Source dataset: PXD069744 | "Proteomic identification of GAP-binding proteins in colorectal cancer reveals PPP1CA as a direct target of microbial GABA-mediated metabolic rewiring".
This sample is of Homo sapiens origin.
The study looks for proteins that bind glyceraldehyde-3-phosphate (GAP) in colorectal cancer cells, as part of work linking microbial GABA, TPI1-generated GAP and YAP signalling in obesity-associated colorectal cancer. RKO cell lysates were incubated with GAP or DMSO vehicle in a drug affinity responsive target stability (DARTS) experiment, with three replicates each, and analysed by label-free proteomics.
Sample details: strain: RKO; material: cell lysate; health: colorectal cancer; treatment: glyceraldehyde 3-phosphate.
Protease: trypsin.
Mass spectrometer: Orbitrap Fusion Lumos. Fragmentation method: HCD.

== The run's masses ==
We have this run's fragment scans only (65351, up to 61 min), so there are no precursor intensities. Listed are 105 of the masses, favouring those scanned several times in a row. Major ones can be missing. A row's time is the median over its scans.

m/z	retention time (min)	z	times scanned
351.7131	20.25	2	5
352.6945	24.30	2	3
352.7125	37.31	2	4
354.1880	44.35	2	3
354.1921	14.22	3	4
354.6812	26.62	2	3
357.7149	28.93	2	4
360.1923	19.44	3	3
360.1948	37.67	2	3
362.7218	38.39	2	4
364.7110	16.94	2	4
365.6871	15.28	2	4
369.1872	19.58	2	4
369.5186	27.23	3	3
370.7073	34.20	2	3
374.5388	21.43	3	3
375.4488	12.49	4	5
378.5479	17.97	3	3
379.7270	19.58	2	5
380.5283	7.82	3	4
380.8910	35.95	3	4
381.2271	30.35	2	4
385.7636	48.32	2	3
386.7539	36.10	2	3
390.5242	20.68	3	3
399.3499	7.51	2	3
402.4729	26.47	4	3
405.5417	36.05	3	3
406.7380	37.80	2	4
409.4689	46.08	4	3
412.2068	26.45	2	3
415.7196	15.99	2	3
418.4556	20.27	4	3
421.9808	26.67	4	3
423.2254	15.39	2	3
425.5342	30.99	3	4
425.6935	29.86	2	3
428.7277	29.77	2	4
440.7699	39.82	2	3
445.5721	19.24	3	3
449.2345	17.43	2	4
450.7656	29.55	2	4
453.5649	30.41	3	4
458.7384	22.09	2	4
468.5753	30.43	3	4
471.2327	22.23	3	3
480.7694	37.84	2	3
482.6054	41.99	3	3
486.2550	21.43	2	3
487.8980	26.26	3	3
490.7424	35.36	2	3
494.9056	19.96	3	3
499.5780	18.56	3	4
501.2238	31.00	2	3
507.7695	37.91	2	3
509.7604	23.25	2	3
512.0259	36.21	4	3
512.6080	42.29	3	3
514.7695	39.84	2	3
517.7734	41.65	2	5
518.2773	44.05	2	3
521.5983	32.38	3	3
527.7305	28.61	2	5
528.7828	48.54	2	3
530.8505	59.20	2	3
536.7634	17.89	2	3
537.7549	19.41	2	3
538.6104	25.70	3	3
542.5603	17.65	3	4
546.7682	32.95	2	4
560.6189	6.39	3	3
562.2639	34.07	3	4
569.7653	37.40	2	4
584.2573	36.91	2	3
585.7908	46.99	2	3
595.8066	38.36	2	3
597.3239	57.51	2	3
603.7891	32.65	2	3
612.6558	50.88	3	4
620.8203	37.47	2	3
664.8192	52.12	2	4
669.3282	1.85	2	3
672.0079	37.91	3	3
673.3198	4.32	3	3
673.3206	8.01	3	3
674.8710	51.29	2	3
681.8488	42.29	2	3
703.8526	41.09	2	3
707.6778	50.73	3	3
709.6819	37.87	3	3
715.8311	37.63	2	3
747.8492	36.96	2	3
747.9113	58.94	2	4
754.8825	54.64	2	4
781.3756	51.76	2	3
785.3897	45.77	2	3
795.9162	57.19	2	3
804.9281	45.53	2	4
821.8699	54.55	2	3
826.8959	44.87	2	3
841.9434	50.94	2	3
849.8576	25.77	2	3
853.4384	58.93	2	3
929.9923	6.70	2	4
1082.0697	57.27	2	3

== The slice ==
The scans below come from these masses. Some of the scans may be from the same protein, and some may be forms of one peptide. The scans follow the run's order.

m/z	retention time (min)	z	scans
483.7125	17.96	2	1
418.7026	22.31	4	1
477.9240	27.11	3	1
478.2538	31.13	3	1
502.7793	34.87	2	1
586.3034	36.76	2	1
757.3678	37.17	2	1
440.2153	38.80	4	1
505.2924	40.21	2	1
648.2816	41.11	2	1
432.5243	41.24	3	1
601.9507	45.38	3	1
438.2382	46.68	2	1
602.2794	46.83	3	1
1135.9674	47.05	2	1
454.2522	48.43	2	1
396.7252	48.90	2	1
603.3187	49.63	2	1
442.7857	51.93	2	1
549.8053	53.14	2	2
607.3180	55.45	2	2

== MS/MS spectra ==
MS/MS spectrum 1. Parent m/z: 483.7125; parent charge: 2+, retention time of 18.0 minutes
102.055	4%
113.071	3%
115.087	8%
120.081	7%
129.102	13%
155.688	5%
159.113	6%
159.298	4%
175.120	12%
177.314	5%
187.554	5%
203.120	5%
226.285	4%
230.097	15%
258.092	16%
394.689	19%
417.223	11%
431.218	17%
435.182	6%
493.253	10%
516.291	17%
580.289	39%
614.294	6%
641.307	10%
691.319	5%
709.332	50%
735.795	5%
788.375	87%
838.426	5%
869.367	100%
Interpretation: PC(cam)ESGNFR (99%)
What each peak is:
* 102.055 = immonium E
* 120.081 = immonium F
* 175.120 = y1
* 230.097 = a2
* 258.092 = b2
* 435.182 = y7 2+
* 493.253 = y4
* 580.289 = y5
* 691.319 = y6-H2O
* 709.332 = y6
* 869.367 = y7

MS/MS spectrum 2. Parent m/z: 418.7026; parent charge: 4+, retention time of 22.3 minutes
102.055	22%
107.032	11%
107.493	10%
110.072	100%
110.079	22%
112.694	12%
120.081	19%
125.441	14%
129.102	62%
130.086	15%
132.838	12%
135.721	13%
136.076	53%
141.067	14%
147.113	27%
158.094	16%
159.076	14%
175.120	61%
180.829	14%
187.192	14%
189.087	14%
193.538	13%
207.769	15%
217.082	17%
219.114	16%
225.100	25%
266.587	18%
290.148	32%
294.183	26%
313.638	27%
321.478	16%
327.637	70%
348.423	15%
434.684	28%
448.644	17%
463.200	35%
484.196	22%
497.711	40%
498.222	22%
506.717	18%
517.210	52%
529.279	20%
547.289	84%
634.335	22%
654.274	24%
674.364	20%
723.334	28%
Interpretation: HSQ(deam)YHVDGSLEKDR (95%)
What each peak is:
* 102.055 = immonium E
* 110.072 = immonium H
* 136.076 = immonium Y
* 158.094 = y1-NH3
* 175.120 = y1
* 189.087 = int(SQ(deam)-CO)
* 217.082 = int(SQ(deam))
* 225.100 = b2
* 290.148 = y2
* 327.637 = b5 2+
* 434.684 = b7 2+
* 463.200 = b8 2+
* 497.711 = b9-H2O 2+
* 506.717 = b9 2+
* 517.210 = b4
* 529.279 = y4-H2O
* 547.289 = y4
* 654.274 = b5

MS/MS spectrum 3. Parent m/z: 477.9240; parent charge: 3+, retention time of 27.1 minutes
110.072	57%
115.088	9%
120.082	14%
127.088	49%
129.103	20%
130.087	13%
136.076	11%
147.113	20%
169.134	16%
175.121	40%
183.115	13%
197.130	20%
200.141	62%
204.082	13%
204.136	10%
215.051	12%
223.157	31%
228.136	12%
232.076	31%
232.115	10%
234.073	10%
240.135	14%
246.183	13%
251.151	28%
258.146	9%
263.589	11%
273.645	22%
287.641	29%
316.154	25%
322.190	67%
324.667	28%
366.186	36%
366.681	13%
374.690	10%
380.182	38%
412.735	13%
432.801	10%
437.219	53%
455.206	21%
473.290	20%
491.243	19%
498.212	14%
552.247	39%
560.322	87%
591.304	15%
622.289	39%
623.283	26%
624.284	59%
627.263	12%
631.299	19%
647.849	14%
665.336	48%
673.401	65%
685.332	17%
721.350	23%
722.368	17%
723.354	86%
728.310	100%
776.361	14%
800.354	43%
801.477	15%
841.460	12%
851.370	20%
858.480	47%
Interpretation: HLADHGQLSGIQR (99%)
What each peak is:
* 110.072 = immonium H
* 175.121 = y1
* 223.157 = a2
* 240.135 = int(LSG-H2O)
* 251.151 = b2
* 258.146 = int(LSG)
* 287.641 = b5 2+
* 316.154 = b6 2+
* 322.190 = b3
* 380.182 = b7 2+
* 437.219 = b4
* 473.290 = y4
* 560.322 = y5
* 591.304 = y11 2+
* 631.299 = b6
* 647.849 = y12 2+
* 673.401 = y6
* 801.477 = y7
* 841.460 = y8-NH3
* 858.480 = y8

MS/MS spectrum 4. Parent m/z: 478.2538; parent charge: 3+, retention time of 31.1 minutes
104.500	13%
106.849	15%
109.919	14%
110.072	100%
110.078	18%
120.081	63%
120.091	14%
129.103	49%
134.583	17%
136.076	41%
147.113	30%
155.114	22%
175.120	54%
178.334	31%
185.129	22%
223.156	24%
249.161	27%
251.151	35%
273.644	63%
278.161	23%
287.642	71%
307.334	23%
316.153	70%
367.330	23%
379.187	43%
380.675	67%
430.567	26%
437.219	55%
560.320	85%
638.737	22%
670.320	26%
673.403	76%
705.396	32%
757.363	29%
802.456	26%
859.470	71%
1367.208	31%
Relative to scan 3, the neutral mass is about 0.99 Da heavier. Shared peaks include scan 3's b2, b4, b5 2+, b6 2+, y1, y5 and y6. Moved by the same mass, divided by the ion's charge: scan 3's b7 2+ to 380.675, y7 to 802.456, y8 to 859.470.
Interpretation: HLADHGQ(deam)LSGIQR (99%)
What each peak is:
* 110.072 = immonium H
* 175.120 = y1
* 185.129 = int(LA)
* 223.156 = a2
* 251.151 = b2
* 287.642 = b5 2+
* 316.153 = b6 2+
* 380.675 = b7 2+
* 437.219 = b4
* 560.320 = y5
* 673.403 = y6
* 802.456 = y7
* 859.470 = y8

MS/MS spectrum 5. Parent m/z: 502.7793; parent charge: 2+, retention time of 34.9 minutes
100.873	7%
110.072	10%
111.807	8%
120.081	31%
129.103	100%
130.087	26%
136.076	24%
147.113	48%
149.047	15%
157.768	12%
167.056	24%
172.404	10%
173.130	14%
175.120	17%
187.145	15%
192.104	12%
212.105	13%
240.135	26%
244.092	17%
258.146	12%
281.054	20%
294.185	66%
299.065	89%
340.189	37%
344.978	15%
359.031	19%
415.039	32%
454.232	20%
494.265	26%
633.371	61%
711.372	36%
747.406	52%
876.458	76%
Interpretation: KENPLQ(deam)FK (95%)
What each peak is:
* 120.081 = immonium F
* 129.103 = y1-H2O
* 130.087 = y1-NH3
* 147.113 = y1
* 212.105 = int(NP)
* 240.135 = b2-H2O
* 258.146 = b2
* 294.185 = y2
* 340.189 = int(PLQ(deam))
* 454.232 = int(ENPL)
* 494.265 = prec-NH3 2+
* 633.371 = y5
* 711.372 = b6
* 747.406 = y6
* 876.458 = y7

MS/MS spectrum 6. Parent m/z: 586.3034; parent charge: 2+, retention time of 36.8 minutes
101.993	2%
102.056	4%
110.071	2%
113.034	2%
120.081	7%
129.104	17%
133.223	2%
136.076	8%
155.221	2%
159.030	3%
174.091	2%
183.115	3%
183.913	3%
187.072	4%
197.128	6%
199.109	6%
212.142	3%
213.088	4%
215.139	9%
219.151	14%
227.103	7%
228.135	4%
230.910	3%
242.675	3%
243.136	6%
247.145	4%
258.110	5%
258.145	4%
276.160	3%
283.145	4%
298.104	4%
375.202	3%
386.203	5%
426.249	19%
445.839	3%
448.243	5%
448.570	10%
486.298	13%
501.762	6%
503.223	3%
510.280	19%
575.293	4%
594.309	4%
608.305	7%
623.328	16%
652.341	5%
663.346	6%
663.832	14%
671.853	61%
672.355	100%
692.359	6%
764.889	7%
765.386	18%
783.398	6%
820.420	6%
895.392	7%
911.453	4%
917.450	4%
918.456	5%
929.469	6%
Interpretation: ELEQGEPLEK (50%)
What each peak is:
* 102.056 = a1
* 129.104 = y1-H2O
* 215.139 = a2
* 243.136 = b2
* 258.145 = y2-H2O
* 276.160 = y2
* 486.298 = y4
* 672.355 = y6
* 783.398 = y7-NH3
* 911.453 = y8-H2O
* 929.469 = y8

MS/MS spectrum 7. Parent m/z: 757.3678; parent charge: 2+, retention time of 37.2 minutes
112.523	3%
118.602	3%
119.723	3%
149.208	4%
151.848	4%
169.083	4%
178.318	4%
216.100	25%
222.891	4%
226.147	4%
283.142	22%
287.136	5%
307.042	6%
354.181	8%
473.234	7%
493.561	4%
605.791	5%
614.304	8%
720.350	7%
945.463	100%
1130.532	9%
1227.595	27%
Interpretation: SQAPGQPGASQWGSR (90%)
What each peak is:
* 216.100 = b2
* 283.142 = int(PGQ)
* 287.136 = b3
* 354.181 = int(QAPG)
* 473.234 = y9 2+
* 605.791 = y12-NH3 2+
* 614.304 = y12 2+
* 720.350 = y6
* 945.463 = y9
* 1130.532 = y11
* 1227.595 = y12

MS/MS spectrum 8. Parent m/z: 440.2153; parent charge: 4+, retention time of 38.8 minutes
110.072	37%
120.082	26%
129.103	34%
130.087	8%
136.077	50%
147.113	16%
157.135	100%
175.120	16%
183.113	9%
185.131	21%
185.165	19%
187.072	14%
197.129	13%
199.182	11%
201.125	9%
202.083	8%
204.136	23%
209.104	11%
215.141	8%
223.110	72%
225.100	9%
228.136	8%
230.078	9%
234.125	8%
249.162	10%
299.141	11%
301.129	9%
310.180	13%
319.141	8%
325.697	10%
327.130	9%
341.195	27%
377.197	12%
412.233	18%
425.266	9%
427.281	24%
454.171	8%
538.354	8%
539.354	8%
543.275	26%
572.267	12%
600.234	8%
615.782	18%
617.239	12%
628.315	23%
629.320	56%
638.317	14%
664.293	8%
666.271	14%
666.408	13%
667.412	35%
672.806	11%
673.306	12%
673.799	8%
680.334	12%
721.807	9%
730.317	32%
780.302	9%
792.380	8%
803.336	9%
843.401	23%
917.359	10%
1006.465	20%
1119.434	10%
Interpretation: unknown

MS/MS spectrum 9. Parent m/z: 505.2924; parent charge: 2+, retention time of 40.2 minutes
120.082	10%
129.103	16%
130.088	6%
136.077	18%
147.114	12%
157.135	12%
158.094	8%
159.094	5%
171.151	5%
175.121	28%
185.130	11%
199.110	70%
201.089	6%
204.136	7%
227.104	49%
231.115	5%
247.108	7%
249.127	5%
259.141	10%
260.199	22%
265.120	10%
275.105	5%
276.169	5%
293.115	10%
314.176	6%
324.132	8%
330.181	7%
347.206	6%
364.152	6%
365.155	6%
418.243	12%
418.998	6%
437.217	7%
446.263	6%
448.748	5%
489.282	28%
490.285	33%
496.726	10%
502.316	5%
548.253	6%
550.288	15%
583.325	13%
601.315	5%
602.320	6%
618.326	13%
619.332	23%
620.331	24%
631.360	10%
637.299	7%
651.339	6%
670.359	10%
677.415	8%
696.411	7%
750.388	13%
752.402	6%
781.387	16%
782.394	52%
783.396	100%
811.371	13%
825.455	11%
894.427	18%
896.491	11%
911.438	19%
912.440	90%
Interpretation: LAELHADLK (90%)
What each peak is:
* 129.103 = y1-H2O
* 130.088 = y1-NH3
* 147.114 = y1
* 157.135 = a2
* 185.130 = b2
* 260.199 = y2
* 314.176 = b3
* 446.263 = y4
* 448.748 = y8 2+
* 583.325 = y5
* 696.411 = y6
* 750.388 = b7
* 825.455 = y7
* 896.491 = y8

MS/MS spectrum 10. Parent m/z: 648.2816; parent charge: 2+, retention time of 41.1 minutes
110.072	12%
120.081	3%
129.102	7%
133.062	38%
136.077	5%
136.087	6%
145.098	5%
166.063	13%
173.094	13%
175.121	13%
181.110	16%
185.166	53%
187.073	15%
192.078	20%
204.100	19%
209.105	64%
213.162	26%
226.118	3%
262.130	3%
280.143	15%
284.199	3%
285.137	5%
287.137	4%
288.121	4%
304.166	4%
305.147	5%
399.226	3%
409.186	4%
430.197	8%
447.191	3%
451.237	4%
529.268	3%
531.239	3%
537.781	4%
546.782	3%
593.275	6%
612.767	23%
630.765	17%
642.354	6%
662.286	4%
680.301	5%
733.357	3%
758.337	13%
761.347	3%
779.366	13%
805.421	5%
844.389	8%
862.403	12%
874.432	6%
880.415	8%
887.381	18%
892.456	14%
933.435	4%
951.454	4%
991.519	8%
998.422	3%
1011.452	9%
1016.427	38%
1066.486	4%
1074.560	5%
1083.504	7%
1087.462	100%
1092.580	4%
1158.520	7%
Interpretation: AHAEEC(cam)FFER (99%)
What each peak is:
* 110.072 = immonium H
* 120.081 = immonium F
* 175.121 = y1
* 181.110 = a2
* 209.105 = b2
* 262.130 = b3-H2O
* 280.143 = b3
* 287.137 = y2-NH3
* 304.166 = y2
* 409.186 = b4
* 451.237 = y3
* 612.767 = y9 2+
* 758.337 = y5
* 887.381 = y6
* 998.422 = y7-H2O
* 1016.427 = y7
* 1087.462 = y8

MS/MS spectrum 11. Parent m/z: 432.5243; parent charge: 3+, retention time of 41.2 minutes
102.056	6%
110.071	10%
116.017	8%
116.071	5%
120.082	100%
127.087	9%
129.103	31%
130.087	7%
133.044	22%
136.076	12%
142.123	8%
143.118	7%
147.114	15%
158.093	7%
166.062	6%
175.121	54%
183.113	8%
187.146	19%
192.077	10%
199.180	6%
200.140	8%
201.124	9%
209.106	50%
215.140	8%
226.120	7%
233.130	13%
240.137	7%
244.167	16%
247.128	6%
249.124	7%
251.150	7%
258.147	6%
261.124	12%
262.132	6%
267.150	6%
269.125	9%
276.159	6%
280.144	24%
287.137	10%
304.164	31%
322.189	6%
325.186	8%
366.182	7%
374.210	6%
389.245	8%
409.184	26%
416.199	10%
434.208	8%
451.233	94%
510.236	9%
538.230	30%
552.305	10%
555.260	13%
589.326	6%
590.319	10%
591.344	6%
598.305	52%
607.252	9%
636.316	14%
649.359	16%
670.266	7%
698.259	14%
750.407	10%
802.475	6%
The same neutral mass as scan 10, in a different charge state and at about the same time. Recurring here: that scan's b2, b3, b4, y1, y2 and y3.
Interpretation: AHAEEC(cam)FFER (99%)
What each peak is:
* 102.056 = immonium E
* 110.071 = immonium H
* 120.082 = immonium F
* 133.044 = immonium C(cam)
* 158.093 = y1-NH3
* 175.121 = y1
* 209.106 = b2
* 226.120 = y3 2+
* 262.132 = b3-H2O
* 280.144 = b3
* 287.137 = y2-NH3
* 304.164 = y2
* 409.184 = b4
* 434.208 = y3-NH3
* 451.233 = y3
* 510.236 = a5
* 538.230 = b5
* 598.305 = y4
* 670.266 = a6
* 698.259 = b6

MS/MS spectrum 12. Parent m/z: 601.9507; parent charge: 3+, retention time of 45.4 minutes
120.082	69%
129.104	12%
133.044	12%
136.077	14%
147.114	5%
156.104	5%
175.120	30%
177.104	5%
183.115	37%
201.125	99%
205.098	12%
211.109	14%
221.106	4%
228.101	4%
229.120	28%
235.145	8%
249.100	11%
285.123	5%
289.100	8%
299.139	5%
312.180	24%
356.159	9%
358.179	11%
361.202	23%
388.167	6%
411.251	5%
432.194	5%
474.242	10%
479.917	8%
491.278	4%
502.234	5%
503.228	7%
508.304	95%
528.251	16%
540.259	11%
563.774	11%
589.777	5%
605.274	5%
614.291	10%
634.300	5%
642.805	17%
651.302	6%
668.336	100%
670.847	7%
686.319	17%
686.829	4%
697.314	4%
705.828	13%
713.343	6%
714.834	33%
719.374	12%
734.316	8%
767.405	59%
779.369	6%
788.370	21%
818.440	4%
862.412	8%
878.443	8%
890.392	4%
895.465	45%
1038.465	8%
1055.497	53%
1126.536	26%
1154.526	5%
Interpretation: EVFGSGTAC(cam)QVC(cam)PVHR (99%)
What each peak is:
* 120.082 = immonium F
* 133.044 = immonium C(cam)
* 175.120 = y1
* 177.104 = int(FG-CO)
* 201.125 = a2
* 205.098 = int(FG)
* 211.109 = b2-H2O
* 229.120 = b2
* 289.100 = int(C(cam)Q)
* 312.180 = y2
* 358.179 = b3-H2O
* 388.167 = int(C(cam)QV)
* 411.251 = y3
* 491.278 = y4-NH3
* 502.234 = b5-H2O
* 508.304 = y4
* 528.251 = y8 2+
* 563.774 = y9 2+
* 614.291 = y10 2+
* 642.805 = y11 2+
* 668.336 = y5
* 686.319 = y12 2+
* 705.828 = y13-H2O 2+
* 714.834 = y13 2+
* 767.405 = y6
* 779.369 = y14-H2O 2+
* 788.370 = y14 2+
* 878.443 = y7-NH3
* 895.465 = y7
* 1038.465 = y8-NH3
* 1055.497 = y8
* 1126.536 = y9

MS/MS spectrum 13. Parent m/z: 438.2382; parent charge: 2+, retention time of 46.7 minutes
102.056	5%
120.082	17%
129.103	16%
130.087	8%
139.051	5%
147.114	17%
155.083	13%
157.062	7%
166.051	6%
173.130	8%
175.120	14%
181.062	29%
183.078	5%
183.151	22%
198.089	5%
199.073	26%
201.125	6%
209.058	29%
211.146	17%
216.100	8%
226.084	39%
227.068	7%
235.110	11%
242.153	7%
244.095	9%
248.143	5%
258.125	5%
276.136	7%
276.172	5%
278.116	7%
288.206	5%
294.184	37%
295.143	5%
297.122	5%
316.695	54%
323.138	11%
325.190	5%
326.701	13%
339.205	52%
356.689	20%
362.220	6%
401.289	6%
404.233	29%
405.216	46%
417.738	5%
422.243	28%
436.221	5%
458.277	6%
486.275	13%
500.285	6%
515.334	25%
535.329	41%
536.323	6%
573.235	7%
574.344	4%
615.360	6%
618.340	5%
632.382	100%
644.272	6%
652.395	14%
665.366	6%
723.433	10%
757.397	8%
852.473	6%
Interpretation: ENPLQFK (99%)
What each peak is:
* 102.056 = a1
* 120.082 = immonium F
* 129.103 = y1-H2O
* 130.087 = y1-NH3
* 147.114 = y1
* 183.151 = int(PL-CO)
* 211.146 = int(PL)
* 216.100 = a2
* 226.084 = b2-H2O
* 227.068 = b2-NH3
* 242.153 = int(LQ)
* 244.095 = b2
* 248.143 = int(QF-CO)
* 276.136 = int(QF)
* 276.172 = y2-H2O
* 294.184 = y2
* 316.695 = y5 2+
* 323.138 = b3-H2O
* 325.190 = int(NPL)
* 339.205 = int(PLQ)
* 404.233 = y3-H2O
* 405.216 = y3-NH3
* 422.243 = y3
* 436.221 = b4-H2O
* 486.275 = int(PLQF)
* 535.329 = y4
* 615.360 = y5-NH3
* 632.382 = y5
Looks chimeric with: QADFEAHNILR, 3+, precursor 438.56. Ions: y1 175.120, y2 288.206, y3 401.289, y4 515.334, y5 652.395, y6 723.433, y7 852.473

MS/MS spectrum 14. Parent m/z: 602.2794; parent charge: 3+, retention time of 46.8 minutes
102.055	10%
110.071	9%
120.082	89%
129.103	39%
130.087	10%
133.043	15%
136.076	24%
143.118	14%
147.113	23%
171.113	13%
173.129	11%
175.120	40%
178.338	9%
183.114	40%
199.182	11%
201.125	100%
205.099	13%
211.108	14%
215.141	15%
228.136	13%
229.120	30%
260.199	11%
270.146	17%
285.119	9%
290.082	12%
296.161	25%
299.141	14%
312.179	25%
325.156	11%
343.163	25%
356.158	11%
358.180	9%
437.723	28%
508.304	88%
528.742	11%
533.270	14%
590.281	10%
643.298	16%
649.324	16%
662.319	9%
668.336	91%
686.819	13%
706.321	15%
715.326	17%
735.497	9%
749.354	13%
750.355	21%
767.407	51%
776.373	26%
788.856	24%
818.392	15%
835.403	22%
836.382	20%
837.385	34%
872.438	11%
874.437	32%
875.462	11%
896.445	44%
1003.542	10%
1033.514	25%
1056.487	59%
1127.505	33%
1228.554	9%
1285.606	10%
Compared with scan 12, the neutral mass is about 0.99 Da heavier. The peaks in common include that scan's b2, y1, y2, y4, y5 and y6. Shifted by that mass, divided by the ion's charge: that scan's y7 to 896.445, y8 to 1056.487, y8 2+ to 528.742, y9 to 1127.505, y11 2+ to 643.298.
Interpretation: EVFGSGTAC(cam)Q(deam)VC(cam)PVHR (99%)
What each peak is:
* 102.055 = a1
* 110.071 = immonium H
* 120.082 = immonium F
* 133.043 = immonium C(cam)
* 175.120 = y1
* 201.125 = a2
* 205.099 = int(FG)
* 211.108 = b2-H2O
* 229.120 = b2
* 290.082 = int(C(cam)Q(deam))
* 312.179 = y2
* 358.180 = b3-H2O
* 508.304 = y4
* 528.742 = y8 2+
* 643.298 = y11 2+
* 668.336 = y5
* 686.819 = y12 2+
* 706.321 = y13-H2O 2+
* 715.326 = y13 2+
* 749.354 = b8
* 767.407 = y6
* 788.856 = y14 2+
* 896.445 = y7
* 1056.487 = y8
* 1127.505 = y9
* 1228.554 = y10
* 1285.606 = y11

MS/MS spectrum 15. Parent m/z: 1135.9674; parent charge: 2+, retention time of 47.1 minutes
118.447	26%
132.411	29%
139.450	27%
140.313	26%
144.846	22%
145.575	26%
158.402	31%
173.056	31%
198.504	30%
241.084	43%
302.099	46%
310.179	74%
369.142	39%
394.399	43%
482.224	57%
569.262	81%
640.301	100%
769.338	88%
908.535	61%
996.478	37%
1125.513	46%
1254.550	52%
Interpretation: GDEEAEEEQEENLEASGDYK (99%)
What each peak is:
* 173.056 = b2
* 302.099 = b3
* 310.179 = y2
* 482.224 = y4
* 569.262 = y5
* 640.301 = y6
* 769.338 = y7
* 996.478 = y9
* 1125.513 = y10
* 1254.550 = y11

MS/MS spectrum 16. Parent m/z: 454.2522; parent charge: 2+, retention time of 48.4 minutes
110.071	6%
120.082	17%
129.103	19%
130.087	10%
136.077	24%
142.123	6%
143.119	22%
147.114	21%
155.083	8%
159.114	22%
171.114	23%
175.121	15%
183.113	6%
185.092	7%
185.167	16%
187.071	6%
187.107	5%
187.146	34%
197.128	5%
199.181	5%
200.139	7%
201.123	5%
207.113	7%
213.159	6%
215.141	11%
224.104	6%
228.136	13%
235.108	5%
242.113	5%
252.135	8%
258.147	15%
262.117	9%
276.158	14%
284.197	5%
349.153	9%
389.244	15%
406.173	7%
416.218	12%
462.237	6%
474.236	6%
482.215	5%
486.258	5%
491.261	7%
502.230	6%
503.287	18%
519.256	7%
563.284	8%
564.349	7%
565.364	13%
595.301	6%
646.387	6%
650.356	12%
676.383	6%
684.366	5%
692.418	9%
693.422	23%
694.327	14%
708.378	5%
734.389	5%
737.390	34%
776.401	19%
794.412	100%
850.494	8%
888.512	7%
Interpretation: LGSFNLEK (99%)
What each peak is:
* 120.082 = immonium F
* 129.103 = y1-H2O
* 130.087 = y1-NH3
* 143.119 = a2
* 147.114 = y1
* 171.114 = b2
* 200.139 = int(NL-CO)
* 207.113 = int(SF-CO)
* 228.136 = int(NL)
* 235.108 = int(SF)
* 258.147 = b3
* 276.158 = y2
* 349.153 = int(SFN)
* 389.244 = y3
* 406.173 = int(GSFN)
* 462.237 = int(SFNL)
* 486.258 = y4-NH3
* 502.230 = b5-NH3
* 503.287 = y4
* 519.256 = b5
* 650.356 = y5
* 737.390 = y6
* 776.401 = y7-H2O
* 794.412 = y7

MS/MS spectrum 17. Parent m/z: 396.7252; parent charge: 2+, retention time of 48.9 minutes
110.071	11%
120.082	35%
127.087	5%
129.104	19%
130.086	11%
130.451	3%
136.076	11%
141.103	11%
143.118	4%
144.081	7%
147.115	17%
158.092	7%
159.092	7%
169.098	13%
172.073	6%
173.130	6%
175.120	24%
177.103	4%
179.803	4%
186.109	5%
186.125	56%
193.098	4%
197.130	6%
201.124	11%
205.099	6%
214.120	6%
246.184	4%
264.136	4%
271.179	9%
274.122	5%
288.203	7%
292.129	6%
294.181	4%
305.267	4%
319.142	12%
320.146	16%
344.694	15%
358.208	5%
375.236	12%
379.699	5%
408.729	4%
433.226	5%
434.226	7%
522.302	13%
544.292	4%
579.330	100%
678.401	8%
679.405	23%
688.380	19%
Interpretation: NVGFSLR (99%)
What each peak is:
* 120.082 = immonium F
* 158.092 = y1-NH3
* 173.130 = int(SL-CO)
* 175.120 = y1
* 177.103 = int(GF-CO)
* 186.125 = a2
* 201.124 = int(SL)
* 205.099 = int(GF)
* 214.120 = b2
* 271.179 = y2-NH3
* 274.122 = int(GFS-H2O)
* 288.203 = y2
* 292.129 = int(GFS)
* 358.208 = y3-NH3
* 375.236 = y3
* 522.302 = y4
* 579.330 = y5
* 678.401 = y6

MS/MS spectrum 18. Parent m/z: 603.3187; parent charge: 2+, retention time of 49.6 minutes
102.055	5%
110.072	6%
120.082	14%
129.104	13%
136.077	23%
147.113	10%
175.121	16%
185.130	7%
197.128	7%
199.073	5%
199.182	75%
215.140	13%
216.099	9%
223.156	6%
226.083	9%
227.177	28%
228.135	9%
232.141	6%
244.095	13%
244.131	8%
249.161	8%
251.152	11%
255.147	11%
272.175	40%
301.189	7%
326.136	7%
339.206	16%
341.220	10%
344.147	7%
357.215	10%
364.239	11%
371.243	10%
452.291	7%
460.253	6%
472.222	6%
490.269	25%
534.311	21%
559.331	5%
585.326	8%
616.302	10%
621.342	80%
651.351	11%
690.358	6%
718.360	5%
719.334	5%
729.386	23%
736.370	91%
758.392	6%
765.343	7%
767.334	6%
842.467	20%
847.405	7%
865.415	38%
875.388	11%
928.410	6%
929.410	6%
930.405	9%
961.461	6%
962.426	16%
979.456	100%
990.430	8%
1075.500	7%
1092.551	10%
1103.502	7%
Interpretation: LLNEN(deam)SYVPR (99%)
What each peak is:
* 102.055 = immonium E
* 136.077 = immonium Y
* 175.121 = y1
* 197.128 = int(VP)
* 199.182 = a2
* 216.099 = int(NE-CO)
* 226.083 = int(NE-H2O)
* 227.177 = b2
* 228.135 = int(LN)
* 244.095 = int(NE)
* 255.147 = y2-NH3
* 272.175 = y2
* 341.220 = b3
* 371.243 = y3
* 534.311 = y4
* 621.342 = y5
* 718.360 = y6-H2O
* 736.370 = y6
* 847.405 = y7-H2O
* 865.415 = y7
* 962.426 = y8-NH3
* 979.456 = y8
* 1092.551 = y9

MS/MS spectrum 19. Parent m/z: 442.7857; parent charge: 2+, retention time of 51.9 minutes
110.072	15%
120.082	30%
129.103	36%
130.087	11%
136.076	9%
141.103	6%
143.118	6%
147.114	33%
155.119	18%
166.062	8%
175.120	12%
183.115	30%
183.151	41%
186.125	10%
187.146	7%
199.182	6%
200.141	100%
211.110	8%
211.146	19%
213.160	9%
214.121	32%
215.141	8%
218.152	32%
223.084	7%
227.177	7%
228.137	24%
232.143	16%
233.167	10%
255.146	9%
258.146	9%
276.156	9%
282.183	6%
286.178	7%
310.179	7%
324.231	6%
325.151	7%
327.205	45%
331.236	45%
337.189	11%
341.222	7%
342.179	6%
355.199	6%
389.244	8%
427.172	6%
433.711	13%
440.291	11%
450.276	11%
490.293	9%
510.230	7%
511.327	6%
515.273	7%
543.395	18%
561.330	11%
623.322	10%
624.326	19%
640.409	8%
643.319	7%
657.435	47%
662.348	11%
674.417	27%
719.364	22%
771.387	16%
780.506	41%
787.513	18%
Interpretation: NLNVILAK (70%)
What each peak is:
* 129.103 = y1-H2O
* 130.087 = y1-NH3
* 147.114 = y1
* 200.141 = a2
* 211.110 = b2-NH3
* 218.152 = y2
* 228.137 = b2
* 325.151 = b3-NH3
* 327.205 = int(LNV)
* 331.236 = y3
* 342.179 = b3
* 440.291 = int(LNVI)
* 543.395 = y5
* 640.409 = y6-NH3
* 657.435 = y6

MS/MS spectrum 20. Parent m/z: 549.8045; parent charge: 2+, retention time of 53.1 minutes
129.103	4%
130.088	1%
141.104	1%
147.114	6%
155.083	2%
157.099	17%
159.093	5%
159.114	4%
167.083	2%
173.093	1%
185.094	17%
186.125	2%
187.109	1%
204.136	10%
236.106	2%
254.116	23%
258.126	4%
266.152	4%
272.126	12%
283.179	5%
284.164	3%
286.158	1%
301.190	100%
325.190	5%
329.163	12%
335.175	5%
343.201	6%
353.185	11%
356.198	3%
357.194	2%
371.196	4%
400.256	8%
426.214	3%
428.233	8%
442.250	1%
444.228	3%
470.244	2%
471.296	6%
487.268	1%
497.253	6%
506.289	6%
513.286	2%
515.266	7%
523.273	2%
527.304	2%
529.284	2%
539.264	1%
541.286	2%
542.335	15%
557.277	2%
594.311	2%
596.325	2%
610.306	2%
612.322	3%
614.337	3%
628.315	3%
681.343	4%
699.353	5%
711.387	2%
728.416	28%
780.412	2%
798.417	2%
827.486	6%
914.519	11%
Interpretation: SPSVWAAVPGK (99%)
What each peak is:
* 129.103 = y1-H2O
* 130.088 = y1-NH3
* 147.114 = y1
* 155.083 = int(PG)
* 157.099 = a2
* 159.093 = immonium W
* 167.083 = b2-H2O
* 185.094 = b2
* 186.125 = y2-H2O
* 187.109 = y2-NH3
* 204.136 = y2
* 254.116 = b3-H2O
* 258.126 = int(WA)
* 272.126 = b3
* 283.179 = y3-H2O
* 284.164 = y3-NH3
* 286.158 = int(VW)
* 301.190 = y3
* 325.190 = int(AVPG)
* 329.163 = int(WAA)
* 343.201 = a4
* 353.185 = b4-H2O
* 356.198 = y7-NH3 2+
* 357.194 = int(VWA)
* 371.196 = b4
* 400.256 = y4
* 428.233 = int(VWAA)
* 444.228 = int(SVWA)
* 470.244 = int(PSVW)
* 471.296 = y5
* 506.289 = y10 2+
* 529.284 = a5
* 539.264 = b5-H2O
* 542.335 = y6
* 557.277 = b5
* 610.306 = b6-H2O
* 612.322 = int(PSVWAA)
* 628.315 = b6
* 681.343 = b7-H2O
* 699.353 = b7
* 711.387 = y7-NH3
* 728.416 = y7
* 780.412 = b8-H2O
* 798.417 = b8
* 827.486 = y8
* 914.519 = y9

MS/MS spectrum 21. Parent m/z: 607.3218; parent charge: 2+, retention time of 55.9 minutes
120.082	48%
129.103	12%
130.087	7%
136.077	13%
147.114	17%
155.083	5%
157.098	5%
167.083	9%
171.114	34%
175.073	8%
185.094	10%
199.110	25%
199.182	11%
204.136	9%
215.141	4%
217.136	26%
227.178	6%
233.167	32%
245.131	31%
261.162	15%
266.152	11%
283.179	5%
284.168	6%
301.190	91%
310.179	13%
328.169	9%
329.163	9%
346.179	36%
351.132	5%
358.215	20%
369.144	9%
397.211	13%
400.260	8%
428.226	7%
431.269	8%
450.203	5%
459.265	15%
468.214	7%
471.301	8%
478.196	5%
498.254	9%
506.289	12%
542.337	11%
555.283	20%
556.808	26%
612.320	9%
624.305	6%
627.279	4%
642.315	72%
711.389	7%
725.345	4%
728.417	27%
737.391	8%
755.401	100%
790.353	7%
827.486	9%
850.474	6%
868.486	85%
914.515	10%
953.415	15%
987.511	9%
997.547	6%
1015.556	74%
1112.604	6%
Relative to scan 20, this peptide measures about 115.03 Da heavier. The peaks in common include that scan's y3, y4, y5, y6, y7, y8, y9 and y10 2+.
Interpretation: DSPSVWAAVPGK (99%)
What each peak is:
* 129.103 = y1-H2O
* 130.087 = y1-NH3
* 147.114 = y1
* 175.073 = a2
* 204.136 = y2
* 283.179 = y3-H2O
* 284.168 = y3-NH3
* 301.190 = y3
* 329.163 = int(WAA)
* 369.144 = b4-H2O
* 400.260 = y4
* 468.214 = b5-H2O
* 471.301 = y5
* 506.289 = y10 2+
* 542.337 = y6
* 612.320 = int(PSVWAA)
* 711.389 = y7-NH3
* 728.417 = y7
* 827.486 = y8
* 914.515 = y9

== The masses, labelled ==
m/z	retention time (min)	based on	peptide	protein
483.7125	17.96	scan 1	PC(cam)ESGNFR	ILF2
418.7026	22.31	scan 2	HSQ(deam)YHVDGSLEKDR	PGAM5
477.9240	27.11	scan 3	HLADHGQLSGIQR	MRPS14
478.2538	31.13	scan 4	HLADHGQ(deam)LSGIQR	MRPS14
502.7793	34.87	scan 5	KENPLQ(deam)FK	EZR (or a close relative)
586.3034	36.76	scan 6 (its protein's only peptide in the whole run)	ELEQGEPLEK (only a guess)	FERMT1, if the peptide is right (rests on one peptide)
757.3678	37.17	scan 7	SQAPGQPGASQWGSR	DAZAP1
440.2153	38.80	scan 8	unknown	-
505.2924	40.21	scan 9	LAELHADLK	LRPAP1
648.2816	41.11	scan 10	AHAEEC(cam)FFER	TMED2
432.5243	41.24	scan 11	AHAEEC(cam)FFER	TMED2
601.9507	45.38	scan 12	EVFGSGTAC(cam)QVC(cam)PVHR	BCAT2
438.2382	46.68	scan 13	ENPLQFK	EZR (or a close relative)
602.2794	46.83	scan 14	EVFGSGTAC(cam)Q(deam)VC(cam)PVHR	BCAT2
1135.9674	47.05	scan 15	GDEEAEEEQEENLEASGDYK	XRCC6
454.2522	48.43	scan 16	LGSFNLEK	XRCC4
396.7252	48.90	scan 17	NVGFSLR	NOM1
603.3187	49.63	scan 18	LLNEN(deam)SYVPR	TFRC
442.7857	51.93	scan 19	NLNVILAK (uncertain)	LRPAP1, if the peptide is right
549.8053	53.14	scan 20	SPSVWAAVPGK	PFN1
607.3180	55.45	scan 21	DSPSVWAAVPGK	PFN1

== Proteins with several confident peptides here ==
- Scans 5 and 13: 2 peptides of Ezrin (EZR, P15311). These scans cover residues 72-79 of its 586 residues. Each could also come from a close relative.
- Scans 20 and 21: 2 peptides of Profilin-1 (PFN1, P07737). These scans cover residues 27-38 of its 140 residues.